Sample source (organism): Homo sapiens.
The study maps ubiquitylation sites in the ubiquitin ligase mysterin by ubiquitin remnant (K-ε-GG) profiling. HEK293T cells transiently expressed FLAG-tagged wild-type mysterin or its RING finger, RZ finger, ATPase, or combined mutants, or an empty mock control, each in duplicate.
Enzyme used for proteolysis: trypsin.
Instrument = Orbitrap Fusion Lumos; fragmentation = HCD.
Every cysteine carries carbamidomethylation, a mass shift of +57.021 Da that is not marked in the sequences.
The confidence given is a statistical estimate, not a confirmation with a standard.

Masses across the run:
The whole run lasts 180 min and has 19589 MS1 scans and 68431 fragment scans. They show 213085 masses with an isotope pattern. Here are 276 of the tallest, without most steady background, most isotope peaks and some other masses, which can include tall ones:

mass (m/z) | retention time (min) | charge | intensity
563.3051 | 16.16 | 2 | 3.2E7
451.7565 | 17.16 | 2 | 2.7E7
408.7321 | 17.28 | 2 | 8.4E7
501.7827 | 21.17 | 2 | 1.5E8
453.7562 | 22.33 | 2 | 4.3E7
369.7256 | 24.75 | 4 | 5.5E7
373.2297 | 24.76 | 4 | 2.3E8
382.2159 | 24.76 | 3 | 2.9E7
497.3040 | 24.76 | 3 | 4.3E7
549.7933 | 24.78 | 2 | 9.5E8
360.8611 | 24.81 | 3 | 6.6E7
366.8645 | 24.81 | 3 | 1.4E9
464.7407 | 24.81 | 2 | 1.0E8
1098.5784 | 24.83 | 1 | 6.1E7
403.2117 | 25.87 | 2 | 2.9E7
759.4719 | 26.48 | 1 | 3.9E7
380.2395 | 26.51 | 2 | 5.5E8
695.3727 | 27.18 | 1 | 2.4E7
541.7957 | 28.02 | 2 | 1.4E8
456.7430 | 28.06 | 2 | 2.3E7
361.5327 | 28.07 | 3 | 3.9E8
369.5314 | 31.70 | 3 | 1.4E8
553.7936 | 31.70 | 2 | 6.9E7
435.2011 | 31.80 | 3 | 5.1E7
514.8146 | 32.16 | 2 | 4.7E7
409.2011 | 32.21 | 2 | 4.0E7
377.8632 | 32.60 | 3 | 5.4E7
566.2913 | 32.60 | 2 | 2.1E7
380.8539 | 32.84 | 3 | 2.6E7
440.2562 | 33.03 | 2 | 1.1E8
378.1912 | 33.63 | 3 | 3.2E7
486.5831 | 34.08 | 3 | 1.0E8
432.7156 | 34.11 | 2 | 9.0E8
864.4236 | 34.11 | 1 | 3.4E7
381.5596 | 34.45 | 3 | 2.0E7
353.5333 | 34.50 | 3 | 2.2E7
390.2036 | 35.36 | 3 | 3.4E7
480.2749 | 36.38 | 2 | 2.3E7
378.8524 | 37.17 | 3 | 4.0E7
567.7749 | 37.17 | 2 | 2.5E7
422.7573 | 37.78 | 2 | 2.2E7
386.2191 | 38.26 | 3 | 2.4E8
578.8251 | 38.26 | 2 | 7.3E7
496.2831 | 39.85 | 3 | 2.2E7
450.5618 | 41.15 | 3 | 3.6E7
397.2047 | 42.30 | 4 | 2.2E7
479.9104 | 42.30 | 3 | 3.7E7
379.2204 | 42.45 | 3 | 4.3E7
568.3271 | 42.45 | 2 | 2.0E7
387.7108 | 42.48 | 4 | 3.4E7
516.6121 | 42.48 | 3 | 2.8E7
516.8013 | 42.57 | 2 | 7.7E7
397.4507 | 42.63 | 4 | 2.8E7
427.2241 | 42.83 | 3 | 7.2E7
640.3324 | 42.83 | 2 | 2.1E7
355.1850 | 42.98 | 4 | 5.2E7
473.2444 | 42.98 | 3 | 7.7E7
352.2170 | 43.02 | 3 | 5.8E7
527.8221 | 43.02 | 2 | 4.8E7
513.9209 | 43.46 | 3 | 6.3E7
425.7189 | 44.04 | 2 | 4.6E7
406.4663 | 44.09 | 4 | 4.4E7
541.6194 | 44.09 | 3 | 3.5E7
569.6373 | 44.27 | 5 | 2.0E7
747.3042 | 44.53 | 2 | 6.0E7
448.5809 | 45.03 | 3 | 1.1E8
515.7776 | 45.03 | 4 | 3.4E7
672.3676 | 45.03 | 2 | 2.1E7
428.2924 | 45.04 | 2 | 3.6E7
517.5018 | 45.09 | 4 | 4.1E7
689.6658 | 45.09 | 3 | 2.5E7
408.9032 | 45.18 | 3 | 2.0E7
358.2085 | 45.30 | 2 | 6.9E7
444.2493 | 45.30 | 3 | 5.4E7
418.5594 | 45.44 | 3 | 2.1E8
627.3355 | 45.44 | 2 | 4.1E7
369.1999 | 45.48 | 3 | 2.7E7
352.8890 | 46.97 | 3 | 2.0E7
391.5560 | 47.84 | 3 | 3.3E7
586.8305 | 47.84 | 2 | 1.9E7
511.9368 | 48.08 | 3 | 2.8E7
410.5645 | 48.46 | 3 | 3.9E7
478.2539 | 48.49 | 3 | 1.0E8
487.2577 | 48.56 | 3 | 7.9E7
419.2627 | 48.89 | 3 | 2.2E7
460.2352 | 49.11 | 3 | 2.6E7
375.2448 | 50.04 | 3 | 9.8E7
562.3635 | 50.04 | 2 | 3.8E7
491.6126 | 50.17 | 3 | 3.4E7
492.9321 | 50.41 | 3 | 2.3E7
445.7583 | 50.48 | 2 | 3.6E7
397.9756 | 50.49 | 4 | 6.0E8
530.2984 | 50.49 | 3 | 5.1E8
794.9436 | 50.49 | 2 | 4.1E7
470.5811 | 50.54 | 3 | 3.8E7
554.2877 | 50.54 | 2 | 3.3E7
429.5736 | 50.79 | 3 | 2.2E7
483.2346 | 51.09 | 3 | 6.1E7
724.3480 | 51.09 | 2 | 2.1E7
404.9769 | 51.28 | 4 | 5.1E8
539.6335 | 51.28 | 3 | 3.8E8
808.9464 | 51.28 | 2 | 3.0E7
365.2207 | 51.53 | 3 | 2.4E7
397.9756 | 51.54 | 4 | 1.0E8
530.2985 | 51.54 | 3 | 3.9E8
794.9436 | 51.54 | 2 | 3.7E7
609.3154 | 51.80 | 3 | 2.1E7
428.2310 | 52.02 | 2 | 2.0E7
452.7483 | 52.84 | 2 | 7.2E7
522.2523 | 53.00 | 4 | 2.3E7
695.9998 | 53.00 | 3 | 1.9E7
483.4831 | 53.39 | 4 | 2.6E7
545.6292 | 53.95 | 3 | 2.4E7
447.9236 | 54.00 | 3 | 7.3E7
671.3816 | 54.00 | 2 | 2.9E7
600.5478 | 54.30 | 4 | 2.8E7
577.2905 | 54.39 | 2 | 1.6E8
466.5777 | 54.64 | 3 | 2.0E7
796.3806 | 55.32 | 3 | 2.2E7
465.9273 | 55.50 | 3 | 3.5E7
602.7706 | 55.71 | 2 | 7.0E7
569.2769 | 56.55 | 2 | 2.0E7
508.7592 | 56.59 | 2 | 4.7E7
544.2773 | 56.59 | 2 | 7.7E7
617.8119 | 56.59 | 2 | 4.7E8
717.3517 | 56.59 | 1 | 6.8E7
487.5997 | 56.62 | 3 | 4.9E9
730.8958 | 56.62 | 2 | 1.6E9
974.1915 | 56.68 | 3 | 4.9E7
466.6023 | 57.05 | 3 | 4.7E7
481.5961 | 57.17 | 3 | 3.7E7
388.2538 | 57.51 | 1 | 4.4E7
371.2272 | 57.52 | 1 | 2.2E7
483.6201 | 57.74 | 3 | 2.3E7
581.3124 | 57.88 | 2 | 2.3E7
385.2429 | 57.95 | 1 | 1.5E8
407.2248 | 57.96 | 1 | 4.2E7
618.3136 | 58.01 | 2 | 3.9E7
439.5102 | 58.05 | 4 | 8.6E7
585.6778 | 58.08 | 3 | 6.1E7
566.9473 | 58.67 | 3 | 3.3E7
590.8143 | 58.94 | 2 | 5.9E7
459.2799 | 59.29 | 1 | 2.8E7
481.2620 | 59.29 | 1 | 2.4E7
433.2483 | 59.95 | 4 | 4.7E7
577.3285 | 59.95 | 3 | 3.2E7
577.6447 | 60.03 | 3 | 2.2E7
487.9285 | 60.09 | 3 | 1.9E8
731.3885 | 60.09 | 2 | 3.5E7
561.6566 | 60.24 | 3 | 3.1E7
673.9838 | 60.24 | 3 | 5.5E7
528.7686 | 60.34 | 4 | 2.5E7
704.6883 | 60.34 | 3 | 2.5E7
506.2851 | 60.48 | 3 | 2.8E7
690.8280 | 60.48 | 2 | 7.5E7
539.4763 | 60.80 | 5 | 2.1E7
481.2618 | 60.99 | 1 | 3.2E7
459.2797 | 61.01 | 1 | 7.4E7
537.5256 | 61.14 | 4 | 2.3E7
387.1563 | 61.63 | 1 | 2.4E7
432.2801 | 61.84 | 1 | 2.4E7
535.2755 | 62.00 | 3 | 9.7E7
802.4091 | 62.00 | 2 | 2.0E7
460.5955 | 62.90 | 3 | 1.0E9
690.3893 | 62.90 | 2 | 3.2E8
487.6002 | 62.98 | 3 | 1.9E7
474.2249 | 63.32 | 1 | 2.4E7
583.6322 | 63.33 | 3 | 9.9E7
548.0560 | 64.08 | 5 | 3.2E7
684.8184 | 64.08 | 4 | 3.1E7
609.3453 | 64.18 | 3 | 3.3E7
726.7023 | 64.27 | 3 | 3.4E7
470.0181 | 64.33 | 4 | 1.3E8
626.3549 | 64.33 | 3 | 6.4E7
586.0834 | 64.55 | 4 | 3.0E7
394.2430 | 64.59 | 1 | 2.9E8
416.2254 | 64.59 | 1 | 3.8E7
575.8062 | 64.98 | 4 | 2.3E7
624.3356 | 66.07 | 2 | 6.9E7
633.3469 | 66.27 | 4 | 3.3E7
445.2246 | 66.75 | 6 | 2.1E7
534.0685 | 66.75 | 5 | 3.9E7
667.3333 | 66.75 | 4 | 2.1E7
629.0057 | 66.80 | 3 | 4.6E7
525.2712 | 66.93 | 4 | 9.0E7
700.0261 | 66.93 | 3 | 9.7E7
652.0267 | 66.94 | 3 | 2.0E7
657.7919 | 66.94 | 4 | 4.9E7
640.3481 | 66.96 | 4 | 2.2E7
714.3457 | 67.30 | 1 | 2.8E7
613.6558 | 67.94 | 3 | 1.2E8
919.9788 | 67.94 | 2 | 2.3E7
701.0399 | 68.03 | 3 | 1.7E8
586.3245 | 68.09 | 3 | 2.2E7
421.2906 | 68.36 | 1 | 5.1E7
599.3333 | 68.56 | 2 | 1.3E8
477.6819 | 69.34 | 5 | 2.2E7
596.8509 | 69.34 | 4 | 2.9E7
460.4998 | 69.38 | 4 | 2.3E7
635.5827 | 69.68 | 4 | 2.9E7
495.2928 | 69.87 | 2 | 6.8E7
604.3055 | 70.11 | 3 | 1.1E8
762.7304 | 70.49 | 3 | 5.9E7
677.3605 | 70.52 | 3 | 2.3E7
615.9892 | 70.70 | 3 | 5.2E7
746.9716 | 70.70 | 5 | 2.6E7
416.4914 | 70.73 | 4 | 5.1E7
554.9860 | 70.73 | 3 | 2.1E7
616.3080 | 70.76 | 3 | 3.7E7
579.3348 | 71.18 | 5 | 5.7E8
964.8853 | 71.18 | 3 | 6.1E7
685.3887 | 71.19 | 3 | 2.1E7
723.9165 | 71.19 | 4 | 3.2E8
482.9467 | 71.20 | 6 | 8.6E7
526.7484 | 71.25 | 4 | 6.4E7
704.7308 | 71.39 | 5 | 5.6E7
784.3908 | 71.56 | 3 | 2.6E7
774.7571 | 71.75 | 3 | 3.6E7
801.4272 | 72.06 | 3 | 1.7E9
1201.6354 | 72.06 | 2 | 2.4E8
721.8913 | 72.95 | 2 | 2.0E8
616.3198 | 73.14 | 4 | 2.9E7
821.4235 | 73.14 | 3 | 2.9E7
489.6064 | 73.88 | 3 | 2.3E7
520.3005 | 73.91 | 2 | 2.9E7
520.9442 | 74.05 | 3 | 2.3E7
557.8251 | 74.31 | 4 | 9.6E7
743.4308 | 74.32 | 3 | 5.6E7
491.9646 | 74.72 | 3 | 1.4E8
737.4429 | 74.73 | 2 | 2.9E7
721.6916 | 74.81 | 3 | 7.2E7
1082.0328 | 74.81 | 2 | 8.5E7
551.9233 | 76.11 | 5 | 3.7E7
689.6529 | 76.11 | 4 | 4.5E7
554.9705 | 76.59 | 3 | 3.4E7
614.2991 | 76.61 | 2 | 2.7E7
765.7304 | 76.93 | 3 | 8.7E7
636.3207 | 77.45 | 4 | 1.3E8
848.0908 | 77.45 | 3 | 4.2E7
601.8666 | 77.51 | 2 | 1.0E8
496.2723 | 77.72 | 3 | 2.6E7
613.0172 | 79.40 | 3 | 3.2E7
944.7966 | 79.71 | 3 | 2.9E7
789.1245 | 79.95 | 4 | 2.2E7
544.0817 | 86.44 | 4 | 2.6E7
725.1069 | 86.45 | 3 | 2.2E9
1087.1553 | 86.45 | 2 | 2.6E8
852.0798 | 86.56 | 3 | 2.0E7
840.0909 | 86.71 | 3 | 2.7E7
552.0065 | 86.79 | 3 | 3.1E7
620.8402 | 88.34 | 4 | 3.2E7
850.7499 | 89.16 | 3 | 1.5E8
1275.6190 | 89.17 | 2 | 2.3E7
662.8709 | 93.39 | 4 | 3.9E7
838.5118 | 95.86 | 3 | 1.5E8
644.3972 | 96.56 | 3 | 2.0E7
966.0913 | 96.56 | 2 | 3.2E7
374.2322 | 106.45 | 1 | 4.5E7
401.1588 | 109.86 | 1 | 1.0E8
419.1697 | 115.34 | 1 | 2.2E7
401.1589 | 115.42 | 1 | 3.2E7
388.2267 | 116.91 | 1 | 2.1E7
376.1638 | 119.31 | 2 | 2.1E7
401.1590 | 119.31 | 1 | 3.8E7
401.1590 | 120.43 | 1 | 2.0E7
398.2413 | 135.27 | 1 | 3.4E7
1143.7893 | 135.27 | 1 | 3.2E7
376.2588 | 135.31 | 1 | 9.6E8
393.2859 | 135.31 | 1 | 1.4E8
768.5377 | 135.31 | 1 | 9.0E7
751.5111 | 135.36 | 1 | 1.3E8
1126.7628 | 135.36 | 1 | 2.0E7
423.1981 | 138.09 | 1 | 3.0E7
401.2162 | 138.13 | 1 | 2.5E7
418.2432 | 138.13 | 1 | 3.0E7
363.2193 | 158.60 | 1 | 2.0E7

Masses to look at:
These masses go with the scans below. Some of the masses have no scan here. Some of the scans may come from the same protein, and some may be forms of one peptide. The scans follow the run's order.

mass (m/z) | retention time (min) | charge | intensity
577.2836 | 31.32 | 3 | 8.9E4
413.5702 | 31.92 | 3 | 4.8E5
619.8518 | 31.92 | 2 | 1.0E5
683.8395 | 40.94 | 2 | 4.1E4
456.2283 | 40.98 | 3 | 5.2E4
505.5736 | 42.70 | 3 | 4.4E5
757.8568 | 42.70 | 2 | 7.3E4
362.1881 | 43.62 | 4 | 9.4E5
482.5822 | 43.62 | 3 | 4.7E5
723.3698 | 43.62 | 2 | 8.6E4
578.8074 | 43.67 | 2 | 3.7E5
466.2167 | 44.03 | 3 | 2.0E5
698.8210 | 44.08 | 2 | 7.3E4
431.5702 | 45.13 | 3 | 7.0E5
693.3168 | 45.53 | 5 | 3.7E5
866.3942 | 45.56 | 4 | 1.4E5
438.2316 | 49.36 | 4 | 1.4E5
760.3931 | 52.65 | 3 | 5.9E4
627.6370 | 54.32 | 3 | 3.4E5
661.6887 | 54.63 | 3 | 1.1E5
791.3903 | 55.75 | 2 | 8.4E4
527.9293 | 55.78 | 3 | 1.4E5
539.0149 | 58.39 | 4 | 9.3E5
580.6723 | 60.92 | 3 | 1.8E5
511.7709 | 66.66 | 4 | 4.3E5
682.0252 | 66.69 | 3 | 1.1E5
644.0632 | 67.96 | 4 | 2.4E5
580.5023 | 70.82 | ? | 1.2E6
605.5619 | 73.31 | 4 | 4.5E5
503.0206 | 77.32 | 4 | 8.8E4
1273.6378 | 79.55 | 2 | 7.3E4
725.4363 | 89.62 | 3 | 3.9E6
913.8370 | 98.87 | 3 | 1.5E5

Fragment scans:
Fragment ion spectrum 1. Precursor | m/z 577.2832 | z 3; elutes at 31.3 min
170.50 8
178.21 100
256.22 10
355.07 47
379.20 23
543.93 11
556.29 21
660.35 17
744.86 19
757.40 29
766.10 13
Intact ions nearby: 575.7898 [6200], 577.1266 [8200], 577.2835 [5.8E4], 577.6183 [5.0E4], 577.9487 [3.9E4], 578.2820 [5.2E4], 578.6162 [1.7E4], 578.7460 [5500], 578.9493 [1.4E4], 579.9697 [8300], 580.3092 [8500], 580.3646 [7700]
Identified fragments:
660.35: y5
757.40: y6 +P
379.20: y6^2
556.29: y9^2 +PEK
Putative peptide: (pyro)-QQNQHPEKPGGK(gg)ER (about even, 60%)

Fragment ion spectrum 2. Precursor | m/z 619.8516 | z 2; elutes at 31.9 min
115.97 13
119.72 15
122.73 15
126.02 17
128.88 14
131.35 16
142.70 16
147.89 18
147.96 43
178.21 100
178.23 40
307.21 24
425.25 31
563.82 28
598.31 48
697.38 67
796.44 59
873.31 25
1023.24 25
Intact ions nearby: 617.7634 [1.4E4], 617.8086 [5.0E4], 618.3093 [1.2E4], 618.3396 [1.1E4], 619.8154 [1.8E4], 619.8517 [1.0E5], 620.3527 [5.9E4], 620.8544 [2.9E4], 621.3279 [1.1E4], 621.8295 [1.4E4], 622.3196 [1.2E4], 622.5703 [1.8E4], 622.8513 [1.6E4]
Identified fragments:
598.31: y5
697.38: y6 +V
796.44: y7 +V
425.25: b3-18
Putative peptide: LSK(gg)VVTANHR (highly likely, 90%)

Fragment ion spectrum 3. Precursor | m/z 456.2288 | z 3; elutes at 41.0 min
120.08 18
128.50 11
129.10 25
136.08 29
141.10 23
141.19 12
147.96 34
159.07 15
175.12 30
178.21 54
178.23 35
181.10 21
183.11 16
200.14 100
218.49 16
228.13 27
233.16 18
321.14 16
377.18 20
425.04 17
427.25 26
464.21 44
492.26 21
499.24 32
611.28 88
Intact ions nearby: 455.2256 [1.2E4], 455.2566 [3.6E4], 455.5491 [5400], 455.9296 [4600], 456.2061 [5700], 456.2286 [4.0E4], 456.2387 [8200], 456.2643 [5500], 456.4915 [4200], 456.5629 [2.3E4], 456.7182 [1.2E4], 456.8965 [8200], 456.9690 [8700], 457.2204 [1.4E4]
Identified fragments:
175.12: y1 +R
377.18: y3 +SD
464.21: y4 +S
611.28: y5 +F
499.24: y8^2 +SGK(gg)
228.13: b2 +NI
200.14: a2
159.07: internal AS
120.08: imm. F
Putative peptide: NIAASGK(gg)FSSDR (almost certain, 99%)

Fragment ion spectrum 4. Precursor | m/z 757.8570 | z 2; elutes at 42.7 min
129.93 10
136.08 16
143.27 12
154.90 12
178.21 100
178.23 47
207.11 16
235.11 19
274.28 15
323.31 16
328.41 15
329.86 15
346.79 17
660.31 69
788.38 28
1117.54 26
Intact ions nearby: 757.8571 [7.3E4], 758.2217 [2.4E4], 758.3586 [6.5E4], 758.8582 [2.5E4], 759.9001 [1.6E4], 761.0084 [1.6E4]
Identified fragments:
660.31: y5
788.38: y6 +Q
1117.54: y8 +SK(gg)
235.11: b2 +YA
207.11: a2
136.08: imm. Y
Putative peptide: YAYSK(gg)QPEVCR (highly likely, 90%)

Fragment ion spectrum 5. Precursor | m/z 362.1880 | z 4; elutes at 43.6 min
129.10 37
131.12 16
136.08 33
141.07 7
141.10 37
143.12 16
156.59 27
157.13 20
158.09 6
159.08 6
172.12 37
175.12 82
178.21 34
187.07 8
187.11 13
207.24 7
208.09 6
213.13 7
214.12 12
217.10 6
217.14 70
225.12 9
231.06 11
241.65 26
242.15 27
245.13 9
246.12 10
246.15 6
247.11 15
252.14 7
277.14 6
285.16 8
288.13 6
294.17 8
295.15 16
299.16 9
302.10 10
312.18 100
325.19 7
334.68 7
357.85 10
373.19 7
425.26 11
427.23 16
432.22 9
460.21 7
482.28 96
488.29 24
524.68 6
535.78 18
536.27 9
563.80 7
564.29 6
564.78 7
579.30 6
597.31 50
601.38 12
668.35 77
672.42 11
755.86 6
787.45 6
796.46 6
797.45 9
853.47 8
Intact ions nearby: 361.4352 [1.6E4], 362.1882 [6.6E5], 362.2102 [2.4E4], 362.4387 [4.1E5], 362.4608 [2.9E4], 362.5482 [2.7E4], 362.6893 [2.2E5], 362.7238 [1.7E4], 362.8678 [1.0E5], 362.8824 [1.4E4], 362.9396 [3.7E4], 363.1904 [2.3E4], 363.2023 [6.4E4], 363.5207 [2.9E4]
Identified fragments:
175.12: y1 +R
312.18: y2 +H
156.59: y2^2
425.26: y3 +I
213.13: y3^2
482.28: y4 +G
241.65: y4^2
597.31: y5 +D
299.16: y5^2
668.35: y6 +A
334.68: y6^2
245.13: b2 +ML
373.19: b3 +Q
158.09: y1-17
294.17: y2-18
295.15: y2-17
579.30: y5-18
217.14: a2
159.08: internal AD-28
187.07: internal AD
242.15: internal LQ
136.08: imm. Y
Putative peptide: MLQYK(gg)ADGIHR (almost certain, 99%)

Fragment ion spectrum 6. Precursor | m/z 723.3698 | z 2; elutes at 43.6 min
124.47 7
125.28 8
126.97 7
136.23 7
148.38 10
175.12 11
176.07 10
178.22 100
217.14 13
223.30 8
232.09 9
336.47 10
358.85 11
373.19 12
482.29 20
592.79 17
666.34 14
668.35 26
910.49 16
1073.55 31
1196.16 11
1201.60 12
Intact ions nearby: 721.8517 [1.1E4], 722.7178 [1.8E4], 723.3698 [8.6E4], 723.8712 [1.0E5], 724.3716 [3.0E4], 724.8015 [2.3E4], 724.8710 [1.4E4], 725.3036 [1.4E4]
Same neutral mass as scan 5, in a different charge state and at about the same time. Shared peaks include that scan's b3, y1, y4 and y6.
Identified fragments:
175.12: y1 +R
482.29: y4 +GIH
668.35: y6 +AD
910.49: y7 +K(gg)
1073.55: y8 +Y
1201.60: y9 +Q
373.19: b3 +MLQ
592.79: y9-17^2
217.14: a2
Putative peptide: MLQYK(gg)ADGIHR (almost certain, 99%)

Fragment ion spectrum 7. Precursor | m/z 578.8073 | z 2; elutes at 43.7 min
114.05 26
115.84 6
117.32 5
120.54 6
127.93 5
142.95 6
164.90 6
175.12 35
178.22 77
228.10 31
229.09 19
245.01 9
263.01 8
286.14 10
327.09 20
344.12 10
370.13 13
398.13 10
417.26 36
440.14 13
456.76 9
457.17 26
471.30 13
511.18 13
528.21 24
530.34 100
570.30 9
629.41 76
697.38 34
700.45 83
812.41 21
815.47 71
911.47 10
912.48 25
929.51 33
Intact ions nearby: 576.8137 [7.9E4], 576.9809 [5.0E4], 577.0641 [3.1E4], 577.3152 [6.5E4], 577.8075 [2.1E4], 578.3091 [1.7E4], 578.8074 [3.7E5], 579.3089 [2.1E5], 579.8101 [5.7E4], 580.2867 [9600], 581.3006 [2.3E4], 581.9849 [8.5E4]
Identified fragments:
175.12: y1 +R
417.26: y2 +K(gg)
530.34: y3 +L
629.41: y4 +V
700.45: y5 +A
815.47: y6 +D
929.51: y7 +N
114.05: b1 +(ac)-A
228.10: b2 +N
457.17: b4 +ND
528.21: b5 +A
912.48: y7-17
440.14: b4-17
511.18: b5-17
570.30: precursor-17^2
229.09: internal NN
286.14: internal DAV
344.12: internal NND
Putative peptide: (ac)-ANNDAVLK(gg)R (almost certain, 99%)

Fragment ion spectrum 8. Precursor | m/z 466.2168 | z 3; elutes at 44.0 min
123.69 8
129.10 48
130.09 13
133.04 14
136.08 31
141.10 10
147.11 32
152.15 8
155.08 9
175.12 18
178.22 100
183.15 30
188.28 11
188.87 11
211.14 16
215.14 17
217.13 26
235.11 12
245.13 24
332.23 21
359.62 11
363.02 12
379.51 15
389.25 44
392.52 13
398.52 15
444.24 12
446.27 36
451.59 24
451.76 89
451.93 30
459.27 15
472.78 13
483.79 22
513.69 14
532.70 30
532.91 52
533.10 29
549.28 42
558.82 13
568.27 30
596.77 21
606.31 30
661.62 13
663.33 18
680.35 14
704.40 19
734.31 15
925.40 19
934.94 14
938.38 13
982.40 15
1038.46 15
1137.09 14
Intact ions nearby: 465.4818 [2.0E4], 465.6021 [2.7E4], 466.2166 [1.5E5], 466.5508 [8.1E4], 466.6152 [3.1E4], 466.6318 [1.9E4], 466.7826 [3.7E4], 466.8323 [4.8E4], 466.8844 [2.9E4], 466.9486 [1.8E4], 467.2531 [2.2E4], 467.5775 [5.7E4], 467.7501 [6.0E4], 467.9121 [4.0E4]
Identified fragments:
147.11: y1 +K
389.25: y2 +K(gg)
446.27: y3 +G
606.31: y4 +C
663.33: y5 +G
938.38: y7 +CD
245.13: b2 +FP
459.27: b4 +LT
734.31: b6 +CD
129.10: y1-18
130.09: y1-17
217.13: a2
133.04: imm. C(cam)
Putative peptide: FPLTCDGCGK(gg)K (almost certain, 99%)

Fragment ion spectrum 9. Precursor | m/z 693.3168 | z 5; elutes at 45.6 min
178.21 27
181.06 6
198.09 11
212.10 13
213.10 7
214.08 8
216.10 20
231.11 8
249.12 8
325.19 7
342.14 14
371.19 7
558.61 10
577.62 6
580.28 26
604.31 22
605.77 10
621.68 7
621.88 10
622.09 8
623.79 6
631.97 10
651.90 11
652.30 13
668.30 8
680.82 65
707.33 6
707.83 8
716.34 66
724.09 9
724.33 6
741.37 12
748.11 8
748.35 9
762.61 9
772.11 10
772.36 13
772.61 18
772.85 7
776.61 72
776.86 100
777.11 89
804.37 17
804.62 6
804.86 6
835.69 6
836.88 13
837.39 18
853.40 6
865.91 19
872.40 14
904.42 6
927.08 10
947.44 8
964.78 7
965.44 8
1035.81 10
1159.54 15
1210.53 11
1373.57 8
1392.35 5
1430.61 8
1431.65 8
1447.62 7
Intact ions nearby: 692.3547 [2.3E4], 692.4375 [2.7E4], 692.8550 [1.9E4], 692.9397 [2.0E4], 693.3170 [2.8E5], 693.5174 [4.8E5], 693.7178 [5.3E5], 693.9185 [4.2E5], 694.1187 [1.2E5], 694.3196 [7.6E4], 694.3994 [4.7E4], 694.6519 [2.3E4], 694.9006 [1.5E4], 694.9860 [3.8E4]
Identified fragments:
604.31: y6
741.37: y7 +H
904.42: y8 +Y
1159.54: y11 +PAS
580.28: y11^2
623.79: y12^2 +S
652.30: y13^2 +G
680.82: y14^2 +G
1431.65: y15 +A
716.34: y15^2
837.39: y16^2 +K(gg)
558.61: y16^3
865.91: y17^2 +G
577.62: y17^3
947.44: y18^2 +Y
631.97: y18^3
927.08: y26^3
964.78: y27^3 +L
872.40: b9
724.33: y7-17
707.33: y15-18^2
707.83: y15-17^2
214.08: b3-18
342.14: b4-18
325.19: internal PNL
Putative peptide: GSSQPNLSTSHSEQEYGK(gg)AGGSPASYHGSTSPR (highly likely, 90%)

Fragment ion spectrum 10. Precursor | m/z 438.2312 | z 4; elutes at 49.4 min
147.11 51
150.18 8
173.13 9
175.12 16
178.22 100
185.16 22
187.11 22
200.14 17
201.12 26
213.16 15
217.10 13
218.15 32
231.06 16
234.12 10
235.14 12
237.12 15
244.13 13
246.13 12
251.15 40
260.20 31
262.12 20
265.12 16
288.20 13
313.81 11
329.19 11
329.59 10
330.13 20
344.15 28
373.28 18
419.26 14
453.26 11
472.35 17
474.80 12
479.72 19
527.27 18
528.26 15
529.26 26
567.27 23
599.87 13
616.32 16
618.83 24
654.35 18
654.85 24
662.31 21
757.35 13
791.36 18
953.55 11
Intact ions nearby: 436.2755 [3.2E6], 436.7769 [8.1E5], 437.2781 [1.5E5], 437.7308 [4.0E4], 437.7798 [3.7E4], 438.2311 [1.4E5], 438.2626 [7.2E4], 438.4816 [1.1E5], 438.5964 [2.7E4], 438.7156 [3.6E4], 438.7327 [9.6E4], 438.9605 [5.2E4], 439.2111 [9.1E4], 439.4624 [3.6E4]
Identified fragments:
147.11: y1 +K
218.15: y2 +A
567.27: y5 +GYE
618.83: y10^2
654.35: y11^2 +A
344.15: b3 +IDD
200.14: y2-18
329.19: y3-18
201.12: a2
330.13: internal DDV
654.85: y11^2 isotope
Putative peptide: IDDVAALDKK(gg)GYEAK (about even, 55%); IDDVAALDK(gg)KGYEAK (less likely, 35%)
The peaks do not settle the modification site.

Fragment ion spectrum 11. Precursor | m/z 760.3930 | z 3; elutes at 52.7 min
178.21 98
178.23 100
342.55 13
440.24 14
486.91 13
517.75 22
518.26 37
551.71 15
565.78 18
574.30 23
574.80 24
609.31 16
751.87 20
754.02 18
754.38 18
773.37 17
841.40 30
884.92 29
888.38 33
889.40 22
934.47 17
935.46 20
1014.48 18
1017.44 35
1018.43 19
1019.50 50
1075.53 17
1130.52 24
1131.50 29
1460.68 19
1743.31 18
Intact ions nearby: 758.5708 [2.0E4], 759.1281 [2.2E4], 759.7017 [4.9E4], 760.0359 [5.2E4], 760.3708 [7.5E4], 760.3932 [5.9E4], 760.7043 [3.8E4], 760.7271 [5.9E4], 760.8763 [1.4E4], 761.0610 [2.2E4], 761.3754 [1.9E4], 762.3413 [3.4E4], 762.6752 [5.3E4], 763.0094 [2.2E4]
Identified fragments: none made
Putative peptide: none found

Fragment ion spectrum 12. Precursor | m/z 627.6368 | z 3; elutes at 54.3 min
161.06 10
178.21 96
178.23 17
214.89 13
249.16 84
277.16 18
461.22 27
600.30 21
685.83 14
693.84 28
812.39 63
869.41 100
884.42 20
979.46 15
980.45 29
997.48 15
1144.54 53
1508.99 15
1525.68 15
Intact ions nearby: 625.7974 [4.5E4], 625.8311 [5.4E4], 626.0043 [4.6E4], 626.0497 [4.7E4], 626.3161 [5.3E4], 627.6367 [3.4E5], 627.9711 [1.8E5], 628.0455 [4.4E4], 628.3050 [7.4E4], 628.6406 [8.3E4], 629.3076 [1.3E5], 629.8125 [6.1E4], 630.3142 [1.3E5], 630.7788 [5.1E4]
Identified fragments:
600.30: y6
812.39: y8 +PD
869.41: y9 +G
997.48: y10 +Q
1144.54: y11 +F
693.84: y12^2 +K(gg)
277.16: b2 +LY
979.46: y10-18
980.45: y10-17
249.16: a2
461.22: internal SMK(gg)
Putative peptide: LYSMK(gg)FQGPDNGQGPK (highly likely, 90%)

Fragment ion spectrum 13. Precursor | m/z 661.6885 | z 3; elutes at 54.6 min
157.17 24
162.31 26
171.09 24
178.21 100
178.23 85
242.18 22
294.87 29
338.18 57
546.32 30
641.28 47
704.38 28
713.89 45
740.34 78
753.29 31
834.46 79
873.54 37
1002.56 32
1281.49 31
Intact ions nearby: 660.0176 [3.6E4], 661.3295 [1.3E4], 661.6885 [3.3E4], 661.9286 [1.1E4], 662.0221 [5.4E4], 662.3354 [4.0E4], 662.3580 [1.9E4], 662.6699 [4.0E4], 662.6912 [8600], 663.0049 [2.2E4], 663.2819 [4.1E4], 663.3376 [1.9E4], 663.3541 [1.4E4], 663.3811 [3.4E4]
Identified fragments:
546.32: y6
873.54: y9 +TLL
1002.56: y10 +E
834.46: y15^2
704.38: y14-18^2
Putative peptide: SDIK(gg)GQHTETLLAGSLAK (about even, 60%)

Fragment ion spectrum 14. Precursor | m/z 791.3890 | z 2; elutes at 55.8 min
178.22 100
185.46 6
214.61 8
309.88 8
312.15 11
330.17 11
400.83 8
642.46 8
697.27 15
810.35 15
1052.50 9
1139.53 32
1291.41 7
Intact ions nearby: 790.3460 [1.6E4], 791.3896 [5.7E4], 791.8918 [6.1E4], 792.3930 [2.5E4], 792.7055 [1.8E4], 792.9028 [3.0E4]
Identified fragments:
697.27: y5
810.35: y6 +L
1052.50: y7 +K(gg)
1139.53: y8 +S
330.17: b3 +ETV
312.15: b3-18
Putative peptide: ETVISK(gg)LTTCCR (highly likely, 90%)

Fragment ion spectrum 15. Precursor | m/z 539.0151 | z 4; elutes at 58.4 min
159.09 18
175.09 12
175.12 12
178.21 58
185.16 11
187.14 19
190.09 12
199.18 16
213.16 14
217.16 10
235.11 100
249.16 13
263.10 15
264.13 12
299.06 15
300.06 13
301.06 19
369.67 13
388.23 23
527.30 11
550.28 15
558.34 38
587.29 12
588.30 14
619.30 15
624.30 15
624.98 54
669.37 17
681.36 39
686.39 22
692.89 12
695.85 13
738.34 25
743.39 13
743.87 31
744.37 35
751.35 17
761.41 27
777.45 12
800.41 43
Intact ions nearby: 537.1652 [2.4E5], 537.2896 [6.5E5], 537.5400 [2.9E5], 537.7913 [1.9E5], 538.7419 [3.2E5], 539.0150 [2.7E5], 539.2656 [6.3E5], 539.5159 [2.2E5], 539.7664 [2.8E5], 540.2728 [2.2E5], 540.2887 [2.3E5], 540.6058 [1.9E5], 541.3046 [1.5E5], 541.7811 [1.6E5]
Identified fragments:
175.12: y1 +R
388.23: y3 +NV
558.34: y5 +GI
686.39: y6 +Q
743.87: y12^2
800.41: y13^2 +I
588.30: y14^3 +Y
263.10: b2 +DF
669.37: y6-17
235.11: a2
744.37: y12^2 isotope
Putative peptide: DFQYIDRDGK(gg)DQGINVR (almost certain, 99%)

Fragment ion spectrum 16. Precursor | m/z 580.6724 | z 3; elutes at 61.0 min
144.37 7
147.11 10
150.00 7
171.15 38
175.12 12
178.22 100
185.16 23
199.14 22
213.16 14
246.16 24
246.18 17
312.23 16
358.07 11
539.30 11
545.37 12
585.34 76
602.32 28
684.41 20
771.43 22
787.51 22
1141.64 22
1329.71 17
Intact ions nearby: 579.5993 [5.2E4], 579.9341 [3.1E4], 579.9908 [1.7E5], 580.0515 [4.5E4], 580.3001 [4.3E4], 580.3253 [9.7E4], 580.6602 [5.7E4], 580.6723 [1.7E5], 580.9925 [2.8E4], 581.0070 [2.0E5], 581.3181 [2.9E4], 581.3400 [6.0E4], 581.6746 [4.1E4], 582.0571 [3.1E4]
Identified fragments:
175.12: y1 +R
246.16: y2 +A
585.34: y5 +PLE
684.41: y6 +V
1141.64: y10
1329.71: y12 +TS
771.43: y14^2 +LV
199.14: b2 +VV
312.23: b3 +L
171.15: a2
185.16: internal VL-28
213.16: internal VL
Putative peptide: VVLVTSGGTK(gg)VPLEAR (almost certain, 99%)

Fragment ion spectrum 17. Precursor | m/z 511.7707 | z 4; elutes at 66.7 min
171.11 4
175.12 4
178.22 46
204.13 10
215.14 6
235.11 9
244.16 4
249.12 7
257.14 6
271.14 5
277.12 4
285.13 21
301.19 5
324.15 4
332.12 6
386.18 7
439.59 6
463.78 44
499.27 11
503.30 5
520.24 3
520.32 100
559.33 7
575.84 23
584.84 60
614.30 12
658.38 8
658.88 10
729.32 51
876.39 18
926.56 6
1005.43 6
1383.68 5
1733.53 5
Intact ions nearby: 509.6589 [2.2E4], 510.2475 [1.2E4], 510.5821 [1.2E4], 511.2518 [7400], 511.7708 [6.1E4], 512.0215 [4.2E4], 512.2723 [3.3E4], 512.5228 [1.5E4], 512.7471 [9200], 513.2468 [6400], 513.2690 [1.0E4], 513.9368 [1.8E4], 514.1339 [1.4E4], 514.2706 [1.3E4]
Identified fragments:
204.13: y2 +GK
503.30: y4 +GK(gg)
926.56: y8
463.78: y8^2
520.32: y9^2 +I
584.84: y10^2 +E
658.38: y11^2 +F
285.13: b2 +HF
386.18: b3 +T
499.27: b4 +I
614.30: b5 +D
729.32: b6 +D
876.39: b7 +F
1005.43: b8 +E
575.84: y10-18^2
257.14: a2
215.14: internal TI
249.12: internal FT
277.12: internal FE
658.88: y11^2 isotope
Putative peptide: HFTIDDFEIGRPLGK(gg)GK (almost certain, 98%)

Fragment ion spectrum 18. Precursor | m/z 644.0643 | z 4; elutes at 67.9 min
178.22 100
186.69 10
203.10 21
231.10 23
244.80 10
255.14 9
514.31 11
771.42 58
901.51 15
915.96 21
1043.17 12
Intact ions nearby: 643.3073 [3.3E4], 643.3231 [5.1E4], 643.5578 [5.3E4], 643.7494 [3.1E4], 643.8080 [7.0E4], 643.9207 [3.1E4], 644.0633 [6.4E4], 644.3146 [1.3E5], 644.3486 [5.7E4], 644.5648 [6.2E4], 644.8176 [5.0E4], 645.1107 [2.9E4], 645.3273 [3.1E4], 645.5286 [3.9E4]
Identified fragments:
514.31: y3 +K(gg)PR
771.42: y6 +GAE
915.96: y16^2
231.10: b2 +TE
255.14: y2-17
203.10: a2
Putative peptide: TEYMAFPKPFESSSSIGAEK(gg)PR (about even, 60%)

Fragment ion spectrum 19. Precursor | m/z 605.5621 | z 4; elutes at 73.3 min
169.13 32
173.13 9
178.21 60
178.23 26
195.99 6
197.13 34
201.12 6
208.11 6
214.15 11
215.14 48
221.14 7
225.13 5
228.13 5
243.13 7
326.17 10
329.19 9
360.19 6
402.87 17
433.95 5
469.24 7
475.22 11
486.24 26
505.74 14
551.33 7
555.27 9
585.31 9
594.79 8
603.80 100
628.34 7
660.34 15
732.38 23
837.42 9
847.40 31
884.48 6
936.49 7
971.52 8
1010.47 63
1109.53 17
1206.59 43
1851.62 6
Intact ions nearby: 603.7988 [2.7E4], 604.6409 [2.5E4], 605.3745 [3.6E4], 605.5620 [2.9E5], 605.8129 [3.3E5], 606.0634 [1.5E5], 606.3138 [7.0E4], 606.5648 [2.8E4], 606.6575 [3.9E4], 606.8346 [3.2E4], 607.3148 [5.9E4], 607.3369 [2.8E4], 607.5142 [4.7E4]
Identified fragments:
486.24: y4
585.31: y5 +V
732.38: y6 +F
847.40: y7 +D
1010.47: y8 +Y
505.74: y8^2
1109.53: y9 +V
555.27: y9^2
1206.59: y10 +P
603.80: y10^2
402.87: y10^3
660.34: y11^2 +I
243.13: b2 +EI
594.79: y10-18^2
936.49: y15-18^2
225.13: b2-18
326.17: b3-18
215.14: a2
169.13: internal PV-28
173.13: internal TV-28
197.13: internal PV
201.12: internal TV
228.13: internal VQ
329.19: internal TVQ
360.19: internal PVY
Putative peptide: EITEGK(gg)TVQIPVYDFVSHSR (highly likely, 90%)

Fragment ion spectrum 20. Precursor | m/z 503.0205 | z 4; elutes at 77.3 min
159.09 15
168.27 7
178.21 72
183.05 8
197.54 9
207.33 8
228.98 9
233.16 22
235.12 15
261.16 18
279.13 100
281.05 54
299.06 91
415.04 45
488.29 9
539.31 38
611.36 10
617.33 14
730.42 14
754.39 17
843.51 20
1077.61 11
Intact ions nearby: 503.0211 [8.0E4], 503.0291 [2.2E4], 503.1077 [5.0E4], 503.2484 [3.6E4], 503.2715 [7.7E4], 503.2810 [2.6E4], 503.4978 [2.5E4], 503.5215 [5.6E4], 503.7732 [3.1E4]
Identified fragments:
617.33: y4
730.42: y5 +L
843.51: y6 +I
1077.61: y8 +PH
539.31: y8^2
261.16: b2 +FL
233.16: a2
159.09: imm. W
Putative peptide: FLLEWGADPHILAK(gg)ER (highly likely, 90%)

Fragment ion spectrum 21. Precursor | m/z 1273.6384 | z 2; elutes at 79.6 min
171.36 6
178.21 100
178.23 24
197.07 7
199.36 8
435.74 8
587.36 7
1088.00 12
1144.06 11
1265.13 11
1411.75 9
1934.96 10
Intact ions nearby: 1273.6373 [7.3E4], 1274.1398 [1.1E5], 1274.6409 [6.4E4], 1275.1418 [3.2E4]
Identified fragments:
1411.75: y12
1934.96: y16
1144.06: b19^2
1265.13: precursor-17^2
Putative peptide: ALK(gg)GQFNFDHPDAFDNELILK (about even, 45%); ALKGQFNFDHPDAFDNELILK(gg) (less likely, 15%)
The peaks do not settle the modification site.

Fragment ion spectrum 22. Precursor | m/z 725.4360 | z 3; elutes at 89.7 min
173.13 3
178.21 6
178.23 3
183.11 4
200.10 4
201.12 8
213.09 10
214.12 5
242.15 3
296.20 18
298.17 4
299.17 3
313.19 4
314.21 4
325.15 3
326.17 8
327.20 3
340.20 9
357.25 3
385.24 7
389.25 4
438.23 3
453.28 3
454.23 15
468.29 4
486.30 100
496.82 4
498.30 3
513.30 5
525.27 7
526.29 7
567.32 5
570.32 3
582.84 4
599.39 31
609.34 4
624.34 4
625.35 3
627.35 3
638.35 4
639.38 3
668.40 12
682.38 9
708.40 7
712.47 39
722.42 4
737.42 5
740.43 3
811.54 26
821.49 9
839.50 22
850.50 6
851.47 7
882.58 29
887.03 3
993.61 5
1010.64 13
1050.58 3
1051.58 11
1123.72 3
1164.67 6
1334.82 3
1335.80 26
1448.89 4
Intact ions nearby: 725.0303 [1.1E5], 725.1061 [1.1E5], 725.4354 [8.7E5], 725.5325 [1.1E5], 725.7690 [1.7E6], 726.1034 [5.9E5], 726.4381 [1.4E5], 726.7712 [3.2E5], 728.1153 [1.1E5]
Identified fragments: none made
Putative peptide: not identified

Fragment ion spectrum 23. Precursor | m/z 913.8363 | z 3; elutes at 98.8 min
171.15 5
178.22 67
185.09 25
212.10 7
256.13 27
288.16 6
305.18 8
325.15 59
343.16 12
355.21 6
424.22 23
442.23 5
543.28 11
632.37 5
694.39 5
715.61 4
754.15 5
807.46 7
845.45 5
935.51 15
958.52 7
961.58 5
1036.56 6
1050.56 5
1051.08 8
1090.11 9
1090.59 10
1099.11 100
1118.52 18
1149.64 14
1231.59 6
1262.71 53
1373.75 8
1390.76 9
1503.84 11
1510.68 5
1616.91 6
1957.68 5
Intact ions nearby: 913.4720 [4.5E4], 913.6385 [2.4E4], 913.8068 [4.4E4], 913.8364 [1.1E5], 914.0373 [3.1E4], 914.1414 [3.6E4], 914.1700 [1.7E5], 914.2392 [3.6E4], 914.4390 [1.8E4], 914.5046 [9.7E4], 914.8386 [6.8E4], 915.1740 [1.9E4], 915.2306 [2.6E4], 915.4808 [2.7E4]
Identified fragments:
305.18: y3 +GTK
1262.71: y11
1390.76: y12 +Q
1503.84: y13 +L
1099.11: y20^2
1149.64: y21^2 +T
185.09: b2 +(ac)-AA
256.13: b3 +A
343.16: b4 +S
442.23: b5 +V
543.28: b6 +T
288.16: y3-17
1373.75: y12-17
1090.11: y20-18^2
1090.59: y20-17^2
325.15: b4-18
424.22: b5-18
Putative peptide: (ac)-AAASVTPPGSLELLQPGFSK(gg)TLLGTK (highly likely, 90%)

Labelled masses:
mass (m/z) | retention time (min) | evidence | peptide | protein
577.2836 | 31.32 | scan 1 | (pyro)-QQNQHPEKPGGK(gg)ER (uncertain) | PCM1, if the peptide is right
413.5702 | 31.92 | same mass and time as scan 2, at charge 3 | LSK(gg)VVTANHR | GAPVD1
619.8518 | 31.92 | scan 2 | LSK(gg)VVTANHR | GAPVD1
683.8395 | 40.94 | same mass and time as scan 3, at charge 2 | NIAASGK(gg)FSSDR | PYGL
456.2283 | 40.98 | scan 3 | NIAASGK(gg)FSSDR | PYGL
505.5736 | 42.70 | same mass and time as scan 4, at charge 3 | YAYSK(gg)QPEVCR | SELENOO
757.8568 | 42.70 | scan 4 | YAYSK(gg)QPEVCR | SELENOO
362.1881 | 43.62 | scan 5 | MLQYK(gg)ADGIHR | VPS13A
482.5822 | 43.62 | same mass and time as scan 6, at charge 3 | MLQYK(gg)ADGIHR | VPS13A
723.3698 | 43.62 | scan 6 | MLQYK(gg)ADGIHR | VPS13A
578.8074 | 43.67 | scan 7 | (ac)-ANNDAVLK(gg)R | AIMP1 (or a close relative)
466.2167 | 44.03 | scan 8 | FPLTCDGCGK(gg)K | TRAF2
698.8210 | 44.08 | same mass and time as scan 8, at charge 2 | FPLTCDGCGK(gg)K | TRAF2
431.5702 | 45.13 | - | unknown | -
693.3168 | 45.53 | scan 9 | GSSQPNLSTSHSEQEYGK(gg)AGGSPASYHGSTSPR | a variant or close relative of EPN2
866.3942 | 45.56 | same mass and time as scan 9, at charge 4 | GSSQPNLSTSHSEQEYGK(gg)AGGSPASYHGSTSPR | a variant or close relative of EPN2
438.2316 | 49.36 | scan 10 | IDDVAALDKK(gg)GYEAK (site uncertain) | PYGL
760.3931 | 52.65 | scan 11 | unknown | -
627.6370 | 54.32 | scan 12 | LYSMK(gg)FQGPDNGQGPK | TXNL1
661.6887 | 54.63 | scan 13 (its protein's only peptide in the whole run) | SDIK(gg)GQHTETLLAGSLAK (uncertain) | GTF2H3, if the peptide is right (rests on one peptide)
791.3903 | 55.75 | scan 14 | ETVISK(gg)LTTCCR | IGF2R
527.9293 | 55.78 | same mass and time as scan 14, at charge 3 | ETVISK(gg)LTTCCR | IGF2R
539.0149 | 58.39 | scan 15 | DFQYIDRDGK(gg)DQGINVR | EPN2
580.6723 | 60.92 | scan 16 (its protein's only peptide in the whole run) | VVLVTSGGTK(gg)VPLEAR | PPCS (rests on one peptide)
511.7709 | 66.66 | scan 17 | HFTIDDFEIGRPLGK(gg)GK | AURKB
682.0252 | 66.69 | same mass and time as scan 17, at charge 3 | HFTIDDFEIGRPLGK(gg)GK | AURKB
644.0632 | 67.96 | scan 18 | TEYMAFPKPFESSSSIGAEK(gg)PR (uncertain) | PCM1, if the peptide is right
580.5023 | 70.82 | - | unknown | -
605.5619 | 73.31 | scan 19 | EITEGK(gg)TVQIPVYDFVSHSR | UCK2
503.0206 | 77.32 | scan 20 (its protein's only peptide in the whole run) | FLLEWGADPHILAK(gg)ER | RFXANK (rests on one peptide)
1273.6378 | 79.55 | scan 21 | ALK(gg)GQFNFDHPDAFDNELILK (only a guess) | UCK2, if the peptide is right
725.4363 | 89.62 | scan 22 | unknown | -
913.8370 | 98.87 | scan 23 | (ac)-AAASVTPPGSLELLQPGFSK(gg)TLLGTK | TRAF2

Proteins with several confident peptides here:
- Scans 3 and 10: 2 peptides of Glycogen phosphorylase, liver form (PYGL, P06737). These scans cover residues 716-730 and 805-816 of its 847 residues.
- Scans 8 and 23: 2 peptides of TNF receptor-associated factor 2 (TRAF2, Q12933). These scans cover residues 2-27 and 185-195 of its 501 residues.
- Scans 9 and 15: 2 peptides of Epsin-2 (EPN2, O95208) or of its close relatives.